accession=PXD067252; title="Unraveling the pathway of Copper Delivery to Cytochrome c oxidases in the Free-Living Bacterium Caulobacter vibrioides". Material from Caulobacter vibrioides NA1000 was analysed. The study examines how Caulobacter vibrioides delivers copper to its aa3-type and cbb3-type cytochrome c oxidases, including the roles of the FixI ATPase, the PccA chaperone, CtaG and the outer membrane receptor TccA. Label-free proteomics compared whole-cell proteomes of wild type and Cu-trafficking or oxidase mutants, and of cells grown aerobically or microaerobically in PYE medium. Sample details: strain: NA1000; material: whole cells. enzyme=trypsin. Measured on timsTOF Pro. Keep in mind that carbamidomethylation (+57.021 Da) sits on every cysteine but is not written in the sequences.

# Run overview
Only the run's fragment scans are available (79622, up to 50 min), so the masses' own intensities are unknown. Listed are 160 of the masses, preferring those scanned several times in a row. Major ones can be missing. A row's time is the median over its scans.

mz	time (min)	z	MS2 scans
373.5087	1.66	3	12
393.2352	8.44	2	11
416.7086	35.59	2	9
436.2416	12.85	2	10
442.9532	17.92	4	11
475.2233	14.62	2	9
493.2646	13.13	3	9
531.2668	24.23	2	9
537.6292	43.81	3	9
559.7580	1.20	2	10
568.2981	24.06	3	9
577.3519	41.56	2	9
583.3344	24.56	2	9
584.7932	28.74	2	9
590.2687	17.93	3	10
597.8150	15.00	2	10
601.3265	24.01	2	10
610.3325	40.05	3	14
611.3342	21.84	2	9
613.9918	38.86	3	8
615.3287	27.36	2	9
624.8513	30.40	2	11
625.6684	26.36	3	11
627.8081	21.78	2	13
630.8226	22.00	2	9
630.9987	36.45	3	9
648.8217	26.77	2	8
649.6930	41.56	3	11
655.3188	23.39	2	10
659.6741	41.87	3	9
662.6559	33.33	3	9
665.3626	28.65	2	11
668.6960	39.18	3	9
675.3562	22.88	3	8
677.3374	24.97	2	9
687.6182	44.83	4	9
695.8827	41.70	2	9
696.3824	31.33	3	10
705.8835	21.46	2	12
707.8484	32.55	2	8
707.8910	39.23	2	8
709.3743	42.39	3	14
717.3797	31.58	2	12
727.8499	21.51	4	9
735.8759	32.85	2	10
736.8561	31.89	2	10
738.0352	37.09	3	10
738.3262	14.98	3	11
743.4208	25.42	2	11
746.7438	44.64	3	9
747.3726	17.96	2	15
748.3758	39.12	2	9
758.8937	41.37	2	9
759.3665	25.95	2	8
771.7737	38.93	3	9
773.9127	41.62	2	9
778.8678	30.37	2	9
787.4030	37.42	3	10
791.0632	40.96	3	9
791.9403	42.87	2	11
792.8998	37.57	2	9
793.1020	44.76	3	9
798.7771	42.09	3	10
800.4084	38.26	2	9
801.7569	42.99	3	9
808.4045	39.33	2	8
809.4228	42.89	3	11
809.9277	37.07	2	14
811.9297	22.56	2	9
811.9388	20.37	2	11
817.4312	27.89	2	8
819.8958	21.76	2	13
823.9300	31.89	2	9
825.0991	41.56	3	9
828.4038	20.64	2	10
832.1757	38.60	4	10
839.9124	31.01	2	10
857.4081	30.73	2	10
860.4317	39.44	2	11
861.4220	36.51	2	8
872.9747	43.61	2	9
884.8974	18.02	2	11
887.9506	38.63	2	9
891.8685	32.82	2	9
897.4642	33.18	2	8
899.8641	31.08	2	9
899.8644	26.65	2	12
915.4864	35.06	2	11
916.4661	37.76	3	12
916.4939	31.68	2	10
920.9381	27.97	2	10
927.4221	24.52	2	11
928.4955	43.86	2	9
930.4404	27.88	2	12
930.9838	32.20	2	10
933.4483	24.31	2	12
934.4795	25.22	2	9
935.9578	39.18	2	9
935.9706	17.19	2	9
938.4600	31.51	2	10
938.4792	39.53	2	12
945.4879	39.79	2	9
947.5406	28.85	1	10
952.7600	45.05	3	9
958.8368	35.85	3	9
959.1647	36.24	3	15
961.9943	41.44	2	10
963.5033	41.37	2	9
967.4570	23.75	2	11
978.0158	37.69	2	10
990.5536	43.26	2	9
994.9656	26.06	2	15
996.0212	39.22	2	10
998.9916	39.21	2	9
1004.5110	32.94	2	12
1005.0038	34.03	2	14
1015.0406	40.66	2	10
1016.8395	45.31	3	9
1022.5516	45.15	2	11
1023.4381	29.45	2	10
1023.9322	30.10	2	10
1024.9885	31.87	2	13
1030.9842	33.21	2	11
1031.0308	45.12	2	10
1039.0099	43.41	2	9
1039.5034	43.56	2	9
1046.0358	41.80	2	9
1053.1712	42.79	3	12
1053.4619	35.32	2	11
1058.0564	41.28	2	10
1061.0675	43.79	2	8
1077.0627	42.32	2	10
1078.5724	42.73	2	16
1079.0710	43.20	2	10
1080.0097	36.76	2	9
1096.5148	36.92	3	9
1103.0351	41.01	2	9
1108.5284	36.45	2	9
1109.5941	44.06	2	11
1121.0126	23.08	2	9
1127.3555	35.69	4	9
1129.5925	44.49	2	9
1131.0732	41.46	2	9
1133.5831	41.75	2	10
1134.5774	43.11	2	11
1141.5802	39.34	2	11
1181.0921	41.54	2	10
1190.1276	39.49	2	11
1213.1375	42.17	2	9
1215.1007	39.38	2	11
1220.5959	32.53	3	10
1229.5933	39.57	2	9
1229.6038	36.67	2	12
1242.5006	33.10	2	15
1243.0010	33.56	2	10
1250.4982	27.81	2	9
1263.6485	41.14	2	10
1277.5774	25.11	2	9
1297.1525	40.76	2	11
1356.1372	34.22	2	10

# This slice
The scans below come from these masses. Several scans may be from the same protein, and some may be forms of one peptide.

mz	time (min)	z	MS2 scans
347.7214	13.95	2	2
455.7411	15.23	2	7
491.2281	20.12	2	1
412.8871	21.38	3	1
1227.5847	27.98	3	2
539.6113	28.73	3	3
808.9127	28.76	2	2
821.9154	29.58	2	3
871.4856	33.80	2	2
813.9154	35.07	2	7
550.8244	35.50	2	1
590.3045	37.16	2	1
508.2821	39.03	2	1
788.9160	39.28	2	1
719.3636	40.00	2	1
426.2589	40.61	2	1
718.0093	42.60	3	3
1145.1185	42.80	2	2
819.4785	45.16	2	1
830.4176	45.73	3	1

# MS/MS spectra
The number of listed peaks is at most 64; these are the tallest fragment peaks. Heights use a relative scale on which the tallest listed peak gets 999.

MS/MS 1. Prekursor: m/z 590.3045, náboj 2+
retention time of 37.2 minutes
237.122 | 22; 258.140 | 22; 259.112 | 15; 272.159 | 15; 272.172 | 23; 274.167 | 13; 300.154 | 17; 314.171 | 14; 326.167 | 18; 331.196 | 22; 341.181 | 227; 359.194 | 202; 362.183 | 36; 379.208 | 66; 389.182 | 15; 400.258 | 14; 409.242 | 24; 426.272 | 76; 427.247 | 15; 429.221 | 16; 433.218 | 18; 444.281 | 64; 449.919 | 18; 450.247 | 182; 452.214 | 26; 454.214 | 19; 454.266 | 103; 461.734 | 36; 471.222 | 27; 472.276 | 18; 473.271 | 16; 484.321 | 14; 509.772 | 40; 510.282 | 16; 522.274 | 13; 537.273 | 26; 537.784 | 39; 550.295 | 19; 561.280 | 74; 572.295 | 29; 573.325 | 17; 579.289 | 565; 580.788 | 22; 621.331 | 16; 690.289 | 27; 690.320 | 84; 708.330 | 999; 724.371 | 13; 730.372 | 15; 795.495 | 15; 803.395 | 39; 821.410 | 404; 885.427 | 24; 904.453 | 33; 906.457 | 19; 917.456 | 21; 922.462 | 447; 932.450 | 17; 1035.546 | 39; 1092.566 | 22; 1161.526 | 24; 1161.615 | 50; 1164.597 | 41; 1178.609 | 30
Interpreted peaks:
* 272.159 = GLT internal
* 331.196 = a4
* 341.181 = b4-H2O
* 359.194 = b4
* 362.183 = y3-NH3
* 379.208 = y3
* 433.218 = y4-NH3
* 444.281 = a5
* 450.247 = y4
* 454.266 = b5-H2O
* 461.734 = y8^2
* 472.276 = b5
* 537.784 = y10-H2O^2
* 561.280 = y5-H2O
* 579.289 = y5
* 690.320 = y6-H2O
* 708.330 = y6
* 821.410 = y7
* 904.453 = y8-H2O
* 922.462 = y8
* 1035.546 = y9
* 1092.566 = y10
Candidates:
- SGLTIEEAFGR - near certain

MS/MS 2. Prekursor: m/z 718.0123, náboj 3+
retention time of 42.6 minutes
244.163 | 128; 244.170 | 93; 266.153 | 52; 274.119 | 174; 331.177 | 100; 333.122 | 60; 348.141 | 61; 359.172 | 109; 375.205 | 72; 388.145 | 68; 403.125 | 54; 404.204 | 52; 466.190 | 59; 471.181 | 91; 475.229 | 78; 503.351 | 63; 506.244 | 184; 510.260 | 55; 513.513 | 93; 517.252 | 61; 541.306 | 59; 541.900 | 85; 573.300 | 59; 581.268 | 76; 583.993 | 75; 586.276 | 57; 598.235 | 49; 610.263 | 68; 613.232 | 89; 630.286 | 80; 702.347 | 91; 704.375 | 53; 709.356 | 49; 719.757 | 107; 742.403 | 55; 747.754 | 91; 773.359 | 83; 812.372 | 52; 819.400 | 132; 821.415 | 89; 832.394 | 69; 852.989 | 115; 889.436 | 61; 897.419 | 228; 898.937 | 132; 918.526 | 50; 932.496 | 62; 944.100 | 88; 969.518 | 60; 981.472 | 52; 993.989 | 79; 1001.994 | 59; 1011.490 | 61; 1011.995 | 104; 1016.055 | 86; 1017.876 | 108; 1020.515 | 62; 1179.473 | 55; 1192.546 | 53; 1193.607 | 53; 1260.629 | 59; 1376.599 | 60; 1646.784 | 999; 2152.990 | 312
Interpreted peaks:
* 244.163 = y2
* 331.177 = a4
* 333.122 = NMS internal
* 359.172 = b4
* 506.244 = b5
* 510.260 = y9^2
* 573.300 = y5-NH3
* 704.375 = y6
* 709.356 = y12-NH3^2
* 819.400 = y7
* 897.419 = y15^2
* 932.496 = y8
* 1001.994 = y18-H2O^2
* 1646.784 = y14
Candidates:
- MGGLFPDWTQSIDNMSKPK - very likely

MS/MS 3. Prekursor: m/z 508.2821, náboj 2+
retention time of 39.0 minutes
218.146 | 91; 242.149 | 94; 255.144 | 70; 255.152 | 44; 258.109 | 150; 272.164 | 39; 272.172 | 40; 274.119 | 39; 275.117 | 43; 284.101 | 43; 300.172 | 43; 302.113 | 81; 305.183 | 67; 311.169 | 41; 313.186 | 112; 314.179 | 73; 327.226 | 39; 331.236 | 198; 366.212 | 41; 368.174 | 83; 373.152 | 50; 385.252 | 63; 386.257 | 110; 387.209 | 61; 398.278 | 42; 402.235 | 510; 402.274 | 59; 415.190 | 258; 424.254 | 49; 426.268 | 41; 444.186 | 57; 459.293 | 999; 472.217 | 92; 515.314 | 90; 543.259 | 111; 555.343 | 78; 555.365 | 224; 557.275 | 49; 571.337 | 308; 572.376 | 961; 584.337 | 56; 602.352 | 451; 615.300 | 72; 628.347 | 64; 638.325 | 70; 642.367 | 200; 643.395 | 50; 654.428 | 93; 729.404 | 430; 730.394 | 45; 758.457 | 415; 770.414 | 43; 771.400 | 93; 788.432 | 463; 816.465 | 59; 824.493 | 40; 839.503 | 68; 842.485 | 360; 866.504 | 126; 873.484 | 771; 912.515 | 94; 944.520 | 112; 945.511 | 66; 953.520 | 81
Interpreted peaks:
* 218.146 = y2
* 242.149 = LGA internal
* 258.109 = b3
* 313.186 = GALA internal
* 331.236 = y3
* 373.152 = ADW internal
* 402.274 = y4
* 444.186 = b4
* 459.293 = y5
* 472.217 = DWLG internal
* 555.343 = y6-NH3
* 557.275 = b5
* 572.376 = y6
* 758.457 = y7
* 873.484 = y8
* 944.520 = y9
Candidates:
- AADWLGALAK - near certain
Likely co-fragmented peptide: DLWSLPTGK (2+, m/z 508.78): y3 305.183, y4 402.235, y6 602.352, y7 788.432

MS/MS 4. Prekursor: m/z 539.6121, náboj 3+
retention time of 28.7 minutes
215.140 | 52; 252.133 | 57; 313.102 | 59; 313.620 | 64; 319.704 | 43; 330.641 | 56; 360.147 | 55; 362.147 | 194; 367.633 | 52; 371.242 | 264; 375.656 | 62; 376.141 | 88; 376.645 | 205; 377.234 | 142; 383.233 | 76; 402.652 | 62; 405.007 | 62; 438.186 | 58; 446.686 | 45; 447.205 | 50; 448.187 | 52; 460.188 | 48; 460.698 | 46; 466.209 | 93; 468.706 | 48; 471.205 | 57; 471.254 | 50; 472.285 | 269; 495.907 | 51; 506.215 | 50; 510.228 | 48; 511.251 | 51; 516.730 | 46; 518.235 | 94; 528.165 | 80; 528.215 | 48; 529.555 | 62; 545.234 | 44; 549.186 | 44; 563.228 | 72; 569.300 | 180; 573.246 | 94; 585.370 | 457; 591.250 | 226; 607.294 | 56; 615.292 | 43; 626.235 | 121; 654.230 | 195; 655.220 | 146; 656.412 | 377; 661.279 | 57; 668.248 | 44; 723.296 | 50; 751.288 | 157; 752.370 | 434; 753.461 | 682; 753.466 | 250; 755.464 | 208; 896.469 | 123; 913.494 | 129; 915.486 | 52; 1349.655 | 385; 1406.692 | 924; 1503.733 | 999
Interpreted peaks:
* 215.140 = LT internal
* 252.133 = PGP internal
* 319.704 = y6-H2O^2
* 371.242 = y3
* 377.234 = y7^2
* 472.285 = y4
* 516.730 = b10^2
* 569.300 = y10^2
* 585.370 = y5
* 591.250 = PGPDSH internal
* 656.412 = y6
* 752.370 = y14^2
* 753.461 = y7
* 896.469 = y8-NH3
* 913.494 = y8
* 1349.655 = y12
* 1406.692 = y13
* 1503.733 = y14
Candidates:
- LPGPDSHCPALTPVR - near certain

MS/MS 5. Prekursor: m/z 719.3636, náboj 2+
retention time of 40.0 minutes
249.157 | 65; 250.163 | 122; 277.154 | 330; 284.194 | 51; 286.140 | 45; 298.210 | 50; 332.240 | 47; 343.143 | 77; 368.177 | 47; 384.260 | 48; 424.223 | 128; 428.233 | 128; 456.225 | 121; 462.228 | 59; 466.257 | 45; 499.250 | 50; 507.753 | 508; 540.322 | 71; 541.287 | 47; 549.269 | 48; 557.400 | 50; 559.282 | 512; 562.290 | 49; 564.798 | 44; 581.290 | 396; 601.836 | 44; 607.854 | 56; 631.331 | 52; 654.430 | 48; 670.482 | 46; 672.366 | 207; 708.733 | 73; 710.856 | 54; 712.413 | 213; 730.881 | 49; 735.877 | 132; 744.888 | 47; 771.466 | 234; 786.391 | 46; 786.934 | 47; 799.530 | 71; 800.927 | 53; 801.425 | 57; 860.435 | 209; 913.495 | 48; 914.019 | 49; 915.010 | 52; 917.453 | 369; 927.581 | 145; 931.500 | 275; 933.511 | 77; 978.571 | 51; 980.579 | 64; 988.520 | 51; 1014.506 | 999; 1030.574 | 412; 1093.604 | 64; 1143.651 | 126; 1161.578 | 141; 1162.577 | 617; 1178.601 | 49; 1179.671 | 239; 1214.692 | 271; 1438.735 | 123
Interpreted peaks:
* 249.157 = a2
* 277.154 = b2
* 343.143 = PGGM internal
* 424.223 = b3
* 456.225 = PGGML internal
* 462.228 = y4
* 499.250 = y10-NH3^2
* 507.753 = y10^2
* 559.282 = y5
* 581.290 = y11^2
* 672.366 = y6
* 710.856 = precursor-NH3^2
* 786.391 = y7-NH3
* 860.435 = y8
* 917.453 = y9
* 1014.506 = y10
* 1161.578 = y11
Candidates:
- YIFPGGMLPSEAR - near certain

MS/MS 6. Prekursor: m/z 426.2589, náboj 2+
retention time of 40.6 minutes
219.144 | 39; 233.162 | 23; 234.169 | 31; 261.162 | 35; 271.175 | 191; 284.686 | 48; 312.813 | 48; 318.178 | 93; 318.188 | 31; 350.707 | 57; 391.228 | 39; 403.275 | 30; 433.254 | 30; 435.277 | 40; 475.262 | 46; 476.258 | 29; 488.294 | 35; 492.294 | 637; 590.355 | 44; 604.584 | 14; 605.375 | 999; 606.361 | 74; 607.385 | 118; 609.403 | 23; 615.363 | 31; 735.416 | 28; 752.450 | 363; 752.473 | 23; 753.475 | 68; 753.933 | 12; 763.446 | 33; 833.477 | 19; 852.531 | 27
Interpreted peaks:
* 261.162 = FL internal
* 271.175 = y2-NH3
* 435.277 = y3
* 475.262 = y4-NH3
* 492.294 = y4
* 605.375 = y5
* 735.416 = y6-NH3
* 752.450 = y6
Candidates:
- VFLGFIR - near certain

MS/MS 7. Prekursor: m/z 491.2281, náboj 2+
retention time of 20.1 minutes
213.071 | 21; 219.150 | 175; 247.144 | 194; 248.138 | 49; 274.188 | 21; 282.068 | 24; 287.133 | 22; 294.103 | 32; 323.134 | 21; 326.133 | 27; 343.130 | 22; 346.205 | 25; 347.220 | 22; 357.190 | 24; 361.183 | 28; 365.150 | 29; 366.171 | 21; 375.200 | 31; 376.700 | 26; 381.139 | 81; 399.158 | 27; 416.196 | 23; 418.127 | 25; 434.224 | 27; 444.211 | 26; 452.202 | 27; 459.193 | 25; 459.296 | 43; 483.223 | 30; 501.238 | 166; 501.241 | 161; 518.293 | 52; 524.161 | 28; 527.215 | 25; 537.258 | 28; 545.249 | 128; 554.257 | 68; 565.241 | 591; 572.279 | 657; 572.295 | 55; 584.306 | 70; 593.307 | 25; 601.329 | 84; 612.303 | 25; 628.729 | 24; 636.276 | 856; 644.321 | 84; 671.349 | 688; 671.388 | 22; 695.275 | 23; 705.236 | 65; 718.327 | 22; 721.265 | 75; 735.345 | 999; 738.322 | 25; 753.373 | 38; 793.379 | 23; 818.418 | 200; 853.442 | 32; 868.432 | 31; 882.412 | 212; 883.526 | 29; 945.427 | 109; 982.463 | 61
Interpreted peaks: none made
Candidates: not identified
Part of the spectrum fits: VFVAGM(+15.99)GER (2+, m/z 491.25): b2 247.144, y3 361.183, y5 565.241, y6 636.276, y7 735.345, y8 882.412

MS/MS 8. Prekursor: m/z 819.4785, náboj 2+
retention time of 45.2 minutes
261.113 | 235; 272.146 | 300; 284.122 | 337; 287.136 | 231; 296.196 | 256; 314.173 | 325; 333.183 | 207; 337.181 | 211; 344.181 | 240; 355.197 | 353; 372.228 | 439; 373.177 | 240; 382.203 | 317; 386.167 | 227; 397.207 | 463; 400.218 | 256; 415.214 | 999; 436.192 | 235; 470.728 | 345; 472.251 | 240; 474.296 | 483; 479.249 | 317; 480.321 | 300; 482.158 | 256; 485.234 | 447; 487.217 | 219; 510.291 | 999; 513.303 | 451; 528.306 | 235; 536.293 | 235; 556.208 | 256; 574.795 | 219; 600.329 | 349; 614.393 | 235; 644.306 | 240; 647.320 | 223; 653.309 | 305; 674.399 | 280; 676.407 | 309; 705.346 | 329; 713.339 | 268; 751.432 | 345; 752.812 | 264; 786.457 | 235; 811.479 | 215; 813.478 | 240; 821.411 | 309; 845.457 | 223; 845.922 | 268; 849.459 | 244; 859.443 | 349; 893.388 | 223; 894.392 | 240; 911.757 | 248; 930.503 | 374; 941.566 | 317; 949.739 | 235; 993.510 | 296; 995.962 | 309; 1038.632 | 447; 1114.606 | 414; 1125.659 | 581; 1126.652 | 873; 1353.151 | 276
Interpreted peaks:
* 287.136 = b3
* 382.203 = b4-H2O
* 400.218 = b4
* 474.296 = y4
* 513.303 = b5
* 600.329 = b6
* 676.407 = y13^2
* 941.566 = y9
* 1038.632 = y10
* 1125.659 = y11
Candidates:
- GQTLISPSPLGLVLDK - very likely

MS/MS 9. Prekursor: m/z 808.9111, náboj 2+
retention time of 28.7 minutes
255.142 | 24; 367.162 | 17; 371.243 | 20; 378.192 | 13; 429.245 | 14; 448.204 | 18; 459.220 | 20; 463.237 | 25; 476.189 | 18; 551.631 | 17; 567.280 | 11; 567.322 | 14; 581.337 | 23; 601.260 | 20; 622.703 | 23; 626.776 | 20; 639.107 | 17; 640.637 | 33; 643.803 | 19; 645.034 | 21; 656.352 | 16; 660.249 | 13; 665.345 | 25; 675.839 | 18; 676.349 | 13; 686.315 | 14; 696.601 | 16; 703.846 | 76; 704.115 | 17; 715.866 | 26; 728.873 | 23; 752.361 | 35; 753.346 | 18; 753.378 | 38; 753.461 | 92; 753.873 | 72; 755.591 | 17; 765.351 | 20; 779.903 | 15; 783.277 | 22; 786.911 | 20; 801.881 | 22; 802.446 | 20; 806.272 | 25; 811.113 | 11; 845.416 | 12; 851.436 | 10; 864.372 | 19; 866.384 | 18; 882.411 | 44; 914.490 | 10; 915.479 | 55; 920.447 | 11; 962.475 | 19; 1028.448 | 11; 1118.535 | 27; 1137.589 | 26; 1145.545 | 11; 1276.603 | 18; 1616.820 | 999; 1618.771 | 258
Interpreted peaks:
* 371.243 = y3
* 567.280 = b6
* 703.846 = y13^2
* 753.461 = y7
* 864.372 = b8
* 1137.589 = y10
* 1145.545 = b11
* 1616.820 = precursor
Candidates:
- LPGPDSHCPALTPVR - very likely

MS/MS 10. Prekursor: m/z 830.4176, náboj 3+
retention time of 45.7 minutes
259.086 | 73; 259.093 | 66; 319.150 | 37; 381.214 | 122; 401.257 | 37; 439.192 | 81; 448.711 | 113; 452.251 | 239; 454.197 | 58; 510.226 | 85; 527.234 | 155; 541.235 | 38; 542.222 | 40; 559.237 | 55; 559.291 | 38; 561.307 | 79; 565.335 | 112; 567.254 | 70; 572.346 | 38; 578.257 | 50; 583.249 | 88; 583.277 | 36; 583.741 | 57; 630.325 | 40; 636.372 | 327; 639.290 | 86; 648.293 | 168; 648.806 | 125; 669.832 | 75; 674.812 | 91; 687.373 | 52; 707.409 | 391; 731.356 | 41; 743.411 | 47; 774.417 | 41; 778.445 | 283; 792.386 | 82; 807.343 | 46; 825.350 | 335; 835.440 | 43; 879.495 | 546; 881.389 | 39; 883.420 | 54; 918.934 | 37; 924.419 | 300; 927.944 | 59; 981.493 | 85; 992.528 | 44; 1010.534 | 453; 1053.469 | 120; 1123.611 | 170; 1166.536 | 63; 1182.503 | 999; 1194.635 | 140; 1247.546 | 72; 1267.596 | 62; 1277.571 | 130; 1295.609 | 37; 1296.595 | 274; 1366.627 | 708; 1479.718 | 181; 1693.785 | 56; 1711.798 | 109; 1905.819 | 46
Interpreted peaks:
* 259.093 = EE internal
* 381.214 = y3
* 439.192 = b4
* 452.251 = y4
* 454.197 = b10-NH3^2
* 527.234 = b11^2
* 565.335 = y5
* 567.254 = b6
* 636.372 = y6
* 639.290 = b13-H2O^2
* 648.293 = b13^2
* 674.812 = b14-H2O^2
* 707.409 = y7
* 731.356 = b15-H2O^2
* 774.417 = y15-H2O^2
* 778.445 = y8
* 807.343 = b9-H2O
* 825.350 = b9
* 879.495 = y9
* 918.934 = b19-NH3^2
* 924.419 = b10
* 992.528 = y10-H2O
* 1010.534 = y10
* 1053.469 = b11
* 1123.611 = y11
* 1182.503 = b12
* 1277.571 = b13-H2O
* 1366.627 = b14
* 1479.718 = b15
* 1693.785 = b17-H2O
* 1711.798 = b17
Candidates:
- TAHEAGGSNVEELALMTAAALAYAK - near certain

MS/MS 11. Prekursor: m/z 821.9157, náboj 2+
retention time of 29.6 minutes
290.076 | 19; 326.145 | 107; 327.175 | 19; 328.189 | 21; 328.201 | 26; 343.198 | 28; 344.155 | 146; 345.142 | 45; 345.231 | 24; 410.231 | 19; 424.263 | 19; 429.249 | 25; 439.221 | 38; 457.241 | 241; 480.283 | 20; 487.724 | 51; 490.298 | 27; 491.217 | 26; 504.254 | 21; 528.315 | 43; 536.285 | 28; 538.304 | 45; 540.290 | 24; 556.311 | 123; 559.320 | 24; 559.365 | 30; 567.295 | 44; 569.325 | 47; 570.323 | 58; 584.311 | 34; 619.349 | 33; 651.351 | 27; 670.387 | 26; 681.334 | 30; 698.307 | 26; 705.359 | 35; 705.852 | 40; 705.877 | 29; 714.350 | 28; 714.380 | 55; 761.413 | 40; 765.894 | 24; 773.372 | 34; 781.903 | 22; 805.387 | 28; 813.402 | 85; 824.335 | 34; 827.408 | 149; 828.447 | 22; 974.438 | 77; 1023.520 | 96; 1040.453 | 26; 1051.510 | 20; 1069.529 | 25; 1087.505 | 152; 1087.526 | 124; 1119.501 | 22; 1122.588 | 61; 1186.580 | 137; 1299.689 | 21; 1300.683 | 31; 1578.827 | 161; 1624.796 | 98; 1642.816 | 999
Interpreted peaks:
* 326.145 = b3-H2O
* 328.201 = y3-NH3
* 343.198 = TQL internal
* 344.155 = b3
* 345.231 = y3
* 429.249 = a4
* 457.241 = b4
* 487.724 = y8^2
* 528.315 = a5
* 538.304 = b5-H2O
* 556.311 = b5
* 569.325 = y5
* 681.334 = y6-NH3
* 705.359 = y12-H2O^2
* 705.852 = y12-NH3^2
* 714.380 = y12^2
* 813.402 = precursor-NH3^2
* 827.408 = y7
* 974.438 = y8
* 1069.529 = y9-H2O
* 1087.526 = y9
* 1186.580 = y10
* 1299.689 = y11
* 1300.683 = y11 isotope
Candidates:
- NTQLVLM(+15.99)EESHLGR - near certain

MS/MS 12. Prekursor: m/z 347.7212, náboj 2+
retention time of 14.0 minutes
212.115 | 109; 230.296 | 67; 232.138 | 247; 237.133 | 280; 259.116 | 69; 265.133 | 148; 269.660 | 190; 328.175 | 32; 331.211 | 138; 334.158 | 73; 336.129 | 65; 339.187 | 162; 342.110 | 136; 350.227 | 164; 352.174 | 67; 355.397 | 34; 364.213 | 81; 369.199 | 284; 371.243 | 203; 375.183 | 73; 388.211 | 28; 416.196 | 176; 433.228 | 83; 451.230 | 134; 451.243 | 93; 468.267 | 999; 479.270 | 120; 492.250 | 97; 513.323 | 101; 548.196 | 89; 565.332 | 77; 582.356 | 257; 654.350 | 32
Interpreted peaks: none made
Candidates: unknown

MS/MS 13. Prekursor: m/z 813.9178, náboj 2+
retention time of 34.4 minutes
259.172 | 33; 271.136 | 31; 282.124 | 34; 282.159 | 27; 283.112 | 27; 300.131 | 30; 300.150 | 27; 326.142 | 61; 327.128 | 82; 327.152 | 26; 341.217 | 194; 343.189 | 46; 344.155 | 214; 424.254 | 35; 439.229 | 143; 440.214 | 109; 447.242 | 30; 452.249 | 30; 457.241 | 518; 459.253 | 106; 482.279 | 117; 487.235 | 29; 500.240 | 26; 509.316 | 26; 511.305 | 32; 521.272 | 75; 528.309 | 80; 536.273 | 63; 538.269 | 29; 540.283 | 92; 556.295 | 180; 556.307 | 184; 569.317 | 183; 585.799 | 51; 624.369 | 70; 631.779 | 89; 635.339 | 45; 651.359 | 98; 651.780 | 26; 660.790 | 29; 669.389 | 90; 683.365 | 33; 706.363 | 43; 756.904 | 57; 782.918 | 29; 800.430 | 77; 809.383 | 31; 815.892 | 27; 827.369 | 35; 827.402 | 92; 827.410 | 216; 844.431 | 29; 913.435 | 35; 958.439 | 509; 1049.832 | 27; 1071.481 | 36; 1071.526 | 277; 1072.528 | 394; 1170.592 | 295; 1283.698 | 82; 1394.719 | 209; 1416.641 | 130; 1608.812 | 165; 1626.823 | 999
Compared with scan 11, this peptide measures about 16.00 Da lighter. The peaks in common include scan 11's b3, b4, b5, y5 and y7. Shifted by that mass: that scan's y8 to 958.439, y9 to 1071.526, y10 to 1170.592, y11 to 1283.698.
Interpreted peaks:
* 326.142 = b3-H2O
* 327.128 = b3-NH3
* 341.217 = QLV internal
* 344.155 = b3
* 439.229 = b4-H2O
* 440.214 = b4-NH3
* 457.241 = b4
* 482.279 = y4
* 536.273 = y9^2
* 556.307 = b5
* 569.317 = y5
* 585.799 = y10^2
* 669.389 = b6
* 706.363 = y12^2
* 756.904 = y13^2
* 800.430 = b7
* 809.383 = y7-H2O
* 827.402 = y7
* 958.439 = y8
* 1071.526 = y9
* 1170.592 = y10
* 1283.698 = y11
* 1394.719 = y12-NH3
* 1626.823 = precursor
Candidates:
- NTQLVLMEESHLGR - near certain

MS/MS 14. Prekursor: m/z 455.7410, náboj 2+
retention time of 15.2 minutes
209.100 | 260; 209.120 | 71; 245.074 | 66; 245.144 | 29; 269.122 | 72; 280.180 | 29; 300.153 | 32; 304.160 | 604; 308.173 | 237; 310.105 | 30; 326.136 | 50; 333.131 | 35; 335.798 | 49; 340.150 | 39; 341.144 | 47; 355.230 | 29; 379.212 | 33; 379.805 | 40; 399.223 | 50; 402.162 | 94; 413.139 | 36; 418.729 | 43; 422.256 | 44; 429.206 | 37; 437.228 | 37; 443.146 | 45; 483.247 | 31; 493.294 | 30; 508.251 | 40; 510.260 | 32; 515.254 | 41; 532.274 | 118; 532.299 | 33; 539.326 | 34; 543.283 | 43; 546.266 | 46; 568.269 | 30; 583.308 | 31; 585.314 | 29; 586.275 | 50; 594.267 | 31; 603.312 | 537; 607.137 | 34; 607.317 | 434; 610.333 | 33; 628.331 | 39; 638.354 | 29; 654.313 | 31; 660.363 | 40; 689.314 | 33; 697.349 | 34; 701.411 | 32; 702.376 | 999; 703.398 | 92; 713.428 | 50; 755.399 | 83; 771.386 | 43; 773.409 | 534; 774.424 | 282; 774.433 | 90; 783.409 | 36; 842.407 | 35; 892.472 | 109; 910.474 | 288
Interpreted peaks:
* 209.100 = b2
* 245.074 = DE internal
* 280.180 = a3
* 300.153 = ALD internal
* 304.160 = y2
* 308.173 = b3
* 379.212 = b4
* 399.223 = VALD internal
* 402.162 = y3-NH3
* 515.254 = y4-NH3
* 532.274 = y4
* 586.275 = y5-NH3
* 603.312 = y5
* 607.317 = b6
* 702.376 = y6
* 755.399 = y7-H2O
* 773.409 = y7
* 910.474 = precursor
Candidates:
- HAVALDER - near certain

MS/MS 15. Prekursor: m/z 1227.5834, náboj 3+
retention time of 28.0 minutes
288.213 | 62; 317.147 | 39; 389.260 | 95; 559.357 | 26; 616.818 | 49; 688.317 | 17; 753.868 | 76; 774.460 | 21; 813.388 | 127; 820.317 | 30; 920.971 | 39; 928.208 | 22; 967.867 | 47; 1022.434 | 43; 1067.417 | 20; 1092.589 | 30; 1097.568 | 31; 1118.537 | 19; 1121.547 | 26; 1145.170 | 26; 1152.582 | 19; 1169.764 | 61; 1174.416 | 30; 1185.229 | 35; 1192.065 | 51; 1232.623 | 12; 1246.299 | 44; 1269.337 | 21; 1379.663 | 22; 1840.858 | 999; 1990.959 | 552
Interpreted peaks: none made
Candidates: not identified

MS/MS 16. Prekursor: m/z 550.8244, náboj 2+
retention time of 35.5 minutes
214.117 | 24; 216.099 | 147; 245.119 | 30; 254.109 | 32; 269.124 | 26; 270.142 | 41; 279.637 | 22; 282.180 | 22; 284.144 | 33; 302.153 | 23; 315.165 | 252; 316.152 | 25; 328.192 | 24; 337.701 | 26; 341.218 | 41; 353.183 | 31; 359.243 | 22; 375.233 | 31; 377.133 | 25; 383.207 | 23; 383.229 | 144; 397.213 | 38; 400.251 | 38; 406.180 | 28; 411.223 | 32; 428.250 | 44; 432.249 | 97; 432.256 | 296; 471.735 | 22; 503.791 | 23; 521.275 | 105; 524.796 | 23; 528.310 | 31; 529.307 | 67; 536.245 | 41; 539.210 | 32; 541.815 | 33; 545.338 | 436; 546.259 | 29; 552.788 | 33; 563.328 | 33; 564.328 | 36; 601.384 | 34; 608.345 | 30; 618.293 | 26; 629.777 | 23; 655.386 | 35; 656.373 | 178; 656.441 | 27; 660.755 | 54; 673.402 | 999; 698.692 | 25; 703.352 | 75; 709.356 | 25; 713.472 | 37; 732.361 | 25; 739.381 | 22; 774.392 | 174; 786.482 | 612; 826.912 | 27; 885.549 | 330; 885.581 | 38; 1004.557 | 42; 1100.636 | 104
Interpreted peaks:
* 214.117 = NV internal
* 216.099 = b2
* 315.165 = b3
* 328.192 = y6-H2O^2
* 341.218 = VIQ internal
* 375.233 = y3
* 411.223 = b4-NH3
* 428.250 = b4
* 432.256 = y4
* 528.310 = y5-NH3
* 541.815 = precursor-H2O^2
* 545.338 = y5
* 655.386 = y6-H2O
* 656.373 = y6-NH3
* 673.402 = y6
* 786.482 = y7
* 885.549 = y8
* 1100.636 = precursor
Candidates:
- TNVIQLGLSR - near certain

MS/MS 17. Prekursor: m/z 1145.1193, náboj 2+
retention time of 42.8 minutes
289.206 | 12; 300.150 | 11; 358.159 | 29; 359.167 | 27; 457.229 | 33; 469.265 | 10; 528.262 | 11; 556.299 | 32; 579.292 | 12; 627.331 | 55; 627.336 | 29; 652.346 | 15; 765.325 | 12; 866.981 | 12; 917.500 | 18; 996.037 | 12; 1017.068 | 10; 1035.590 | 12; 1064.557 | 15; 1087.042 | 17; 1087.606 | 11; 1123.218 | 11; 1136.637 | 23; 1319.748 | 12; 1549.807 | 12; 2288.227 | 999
Interpreted peaks: none made
Candidates: no confident match
Part of the spectrum fits: DIEVVAINDLGPVETNAHLLR (2+, m/z 1144.62): b3 358.159, b4 457.229, b5 556.299, b6 627.336, y12 1319.748

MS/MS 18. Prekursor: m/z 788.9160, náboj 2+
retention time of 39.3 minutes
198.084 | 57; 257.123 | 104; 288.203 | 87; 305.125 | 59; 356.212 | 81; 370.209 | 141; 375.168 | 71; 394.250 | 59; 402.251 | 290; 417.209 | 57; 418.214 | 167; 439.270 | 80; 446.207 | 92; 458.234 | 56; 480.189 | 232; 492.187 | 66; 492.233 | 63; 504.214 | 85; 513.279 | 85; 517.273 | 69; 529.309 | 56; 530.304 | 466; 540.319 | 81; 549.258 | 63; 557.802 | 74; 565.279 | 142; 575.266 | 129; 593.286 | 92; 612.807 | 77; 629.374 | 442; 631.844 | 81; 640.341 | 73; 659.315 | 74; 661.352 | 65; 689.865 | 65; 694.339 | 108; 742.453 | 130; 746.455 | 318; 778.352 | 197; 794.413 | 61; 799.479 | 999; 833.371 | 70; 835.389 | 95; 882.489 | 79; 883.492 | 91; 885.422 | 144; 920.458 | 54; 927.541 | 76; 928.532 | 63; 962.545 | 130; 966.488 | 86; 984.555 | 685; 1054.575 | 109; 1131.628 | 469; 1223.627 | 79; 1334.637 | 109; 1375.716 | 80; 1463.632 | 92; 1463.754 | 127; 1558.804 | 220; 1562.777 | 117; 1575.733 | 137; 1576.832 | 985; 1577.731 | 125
Interpreted peaks:
* 288.203 = y2
* 402.251 = y3
* 418.214 = a5
* 446.207 = b5
* 513.279 = y4-NH3
* 530.304 = y4
* 557.802 = y10-NH3^2
* 565.279 = a6
* 575.266 = b6-H2O
* 593.286 = b6
* 629.374 = y5
* 631.844 = y11^2
* 742.453 = y6
* 778.352 = b8
* 799.479 = y7
* 835.389 = b9
* 927.541 = y8
* 984.555 = y9
* 1131.628 = y10
* 1463.754 = y14
* 1576.832 = precursor
Candidates:
- LSGGMFGQGLVQNIR - near certain

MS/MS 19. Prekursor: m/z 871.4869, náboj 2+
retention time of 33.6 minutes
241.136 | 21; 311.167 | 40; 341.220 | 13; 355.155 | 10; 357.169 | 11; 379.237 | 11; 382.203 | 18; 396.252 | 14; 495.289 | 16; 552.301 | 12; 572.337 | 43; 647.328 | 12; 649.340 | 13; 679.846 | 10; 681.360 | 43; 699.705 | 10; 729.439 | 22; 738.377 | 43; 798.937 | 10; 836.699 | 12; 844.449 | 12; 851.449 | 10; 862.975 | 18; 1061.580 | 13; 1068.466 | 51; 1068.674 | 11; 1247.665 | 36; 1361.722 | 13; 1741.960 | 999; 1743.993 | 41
Interpreted peaks:
* 311.167 = b4
* 382.203 = b5
* 495.289 = b6
* 552.301 = b7
* 572.337 = y6
* 681.360 = b8
* 738.377 = b9
* 851.449 = b10
* 862.975 = precursor-NH3^2
* 1247.665 = y12
Candidates:
- APAAALGEGLYRPGSLAK - very likely

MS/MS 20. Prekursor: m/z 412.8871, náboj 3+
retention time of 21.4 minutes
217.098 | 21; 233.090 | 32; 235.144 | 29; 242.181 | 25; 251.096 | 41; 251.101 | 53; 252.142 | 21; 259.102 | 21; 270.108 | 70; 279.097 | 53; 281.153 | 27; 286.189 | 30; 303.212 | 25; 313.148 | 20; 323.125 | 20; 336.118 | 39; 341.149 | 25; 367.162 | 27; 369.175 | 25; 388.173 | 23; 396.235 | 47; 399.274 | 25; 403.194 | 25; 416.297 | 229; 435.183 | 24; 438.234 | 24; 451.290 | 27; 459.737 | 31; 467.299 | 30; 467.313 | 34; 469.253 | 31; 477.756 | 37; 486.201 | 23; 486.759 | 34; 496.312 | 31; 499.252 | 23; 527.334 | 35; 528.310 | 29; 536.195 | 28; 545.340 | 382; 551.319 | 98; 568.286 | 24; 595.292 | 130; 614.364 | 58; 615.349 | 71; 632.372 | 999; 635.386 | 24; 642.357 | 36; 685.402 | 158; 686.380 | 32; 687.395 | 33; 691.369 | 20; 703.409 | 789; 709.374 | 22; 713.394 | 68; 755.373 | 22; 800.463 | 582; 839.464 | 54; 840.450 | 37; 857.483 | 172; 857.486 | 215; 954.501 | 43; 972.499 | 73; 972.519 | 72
Interpreted peaks:
* 286.189 = y2-NH3
* 303.212 = y2
* 399.274 = y3-NH3
* 416.297 = y3
* 527.334 = y4-H2O
* 528.310 = y4-NH3
* 545.340 = y4
* 614.364 = y5-H2O
* 615.349 = y5-NH3
* 632.372 = y5
Candidates:
- FEAAWSEIRK - toss-up
- FEAWASEIRK - long shot

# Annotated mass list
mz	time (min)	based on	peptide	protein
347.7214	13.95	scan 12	unassigned	-
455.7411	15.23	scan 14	HAVALDER	Potassium binding protein Kbp (A0A0H3C9Z0)
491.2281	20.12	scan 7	unassigned	-
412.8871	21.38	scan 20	FEAAWSEIRK (only a guess)	Cyclopropane-fatty-acyl-phospholipid synthase (A0A0H3C6R6), if the peptide is right
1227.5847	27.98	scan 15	unassigned	-
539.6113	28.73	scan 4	LPGPDSHCPALTPVR	Methylmalonyl-CoA mutase beta subunit (A0A0H3C946)
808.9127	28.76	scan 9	LPGPDSHCPALTPVR	Methylmalonyl-CoA mutase beta subunit (A0A0H3C946)
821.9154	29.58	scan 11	NTQLVLM(+15.99)EESHLGR	Methylmalonyl-CoA mutase beta subunit (A0A0H3C946)
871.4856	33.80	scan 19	APAAALGEGLYRPGSLAK	Potassium binding protein Kbp (A0A0H3C9Z0)
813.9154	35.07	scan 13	NTQLVLMEESHLGR	Methylmalonyl-CoA mutase beta subunit (A0A0H3C946)
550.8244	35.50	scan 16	TNVIQLGLSR	Cyclopropane-fatty-acyl-phospholipid synthase (A0A0H3C6R6)
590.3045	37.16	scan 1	SGLTIEEAFGR	Methylmalonyl-CoA mutase beta subunit (A0A0H3C946)
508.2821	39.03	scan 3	AADWLGALAK	Methylmalonyl-CoA mutase beta subunit (A0A0H3C946)
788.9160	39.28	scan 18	LSGGMFGQGLVQNIR	Potassium binding protein Kbp (A0A0H3C9Z0)
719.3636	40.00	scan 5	YIFPGGMLPSEAR	Cyclopropane-fatty-acyl-phospholipid synthase (A0A0H3C6R6)
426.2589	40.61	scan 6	VFLGFIR	Potassium binding protein Kbp (A0A0H3C9Z0)
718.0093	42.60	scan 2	MGGLFPDWTQSIDNMSKPK	Potassium binding protein Kbp (A0A0H3C9Z0)
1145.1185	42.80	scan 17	unassigned	-
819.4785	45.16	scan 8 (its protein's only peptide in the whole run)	GQTLISPSPLGLVLDK	Alpha-glucosidase (A0A0H3C6M8) (rests on one peptide)
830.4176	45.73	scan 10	TAHEAGGSNVEELALMTAAALAYAK	Methylmalonyl-CoA mutase beta subunit (A0A0H3C946)

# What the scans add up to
- Scans 1, 3, 4, 9, 10, 11 and 13: 5 peptides of Methylmalonyl-CoA mutase beta subunit (CCNA_02458, A0A0H3C946). These scans cover residues 146-155, 212-236, 241-251, 349-362 and 461-475 of its 483 residues.
- Scans 2, 6, 14, 18 and 19: 5 peptides of Potassium binding protein Kbp (CCNA_02779, A0A0H3C9Z0). These scans cover residues 56-70, 100-106, 222-229, 307-325 and 355-372 of its 454 residues.
- Scans 5 and 16: 2 peptides of Cyclopropane-fatty-acyl-phospholipid synthase (CCNA_01494, A0A0H3C6R6). These scans cover residues 322-334 and 403-412 of its 413 residues. Scan 20 may belong here too.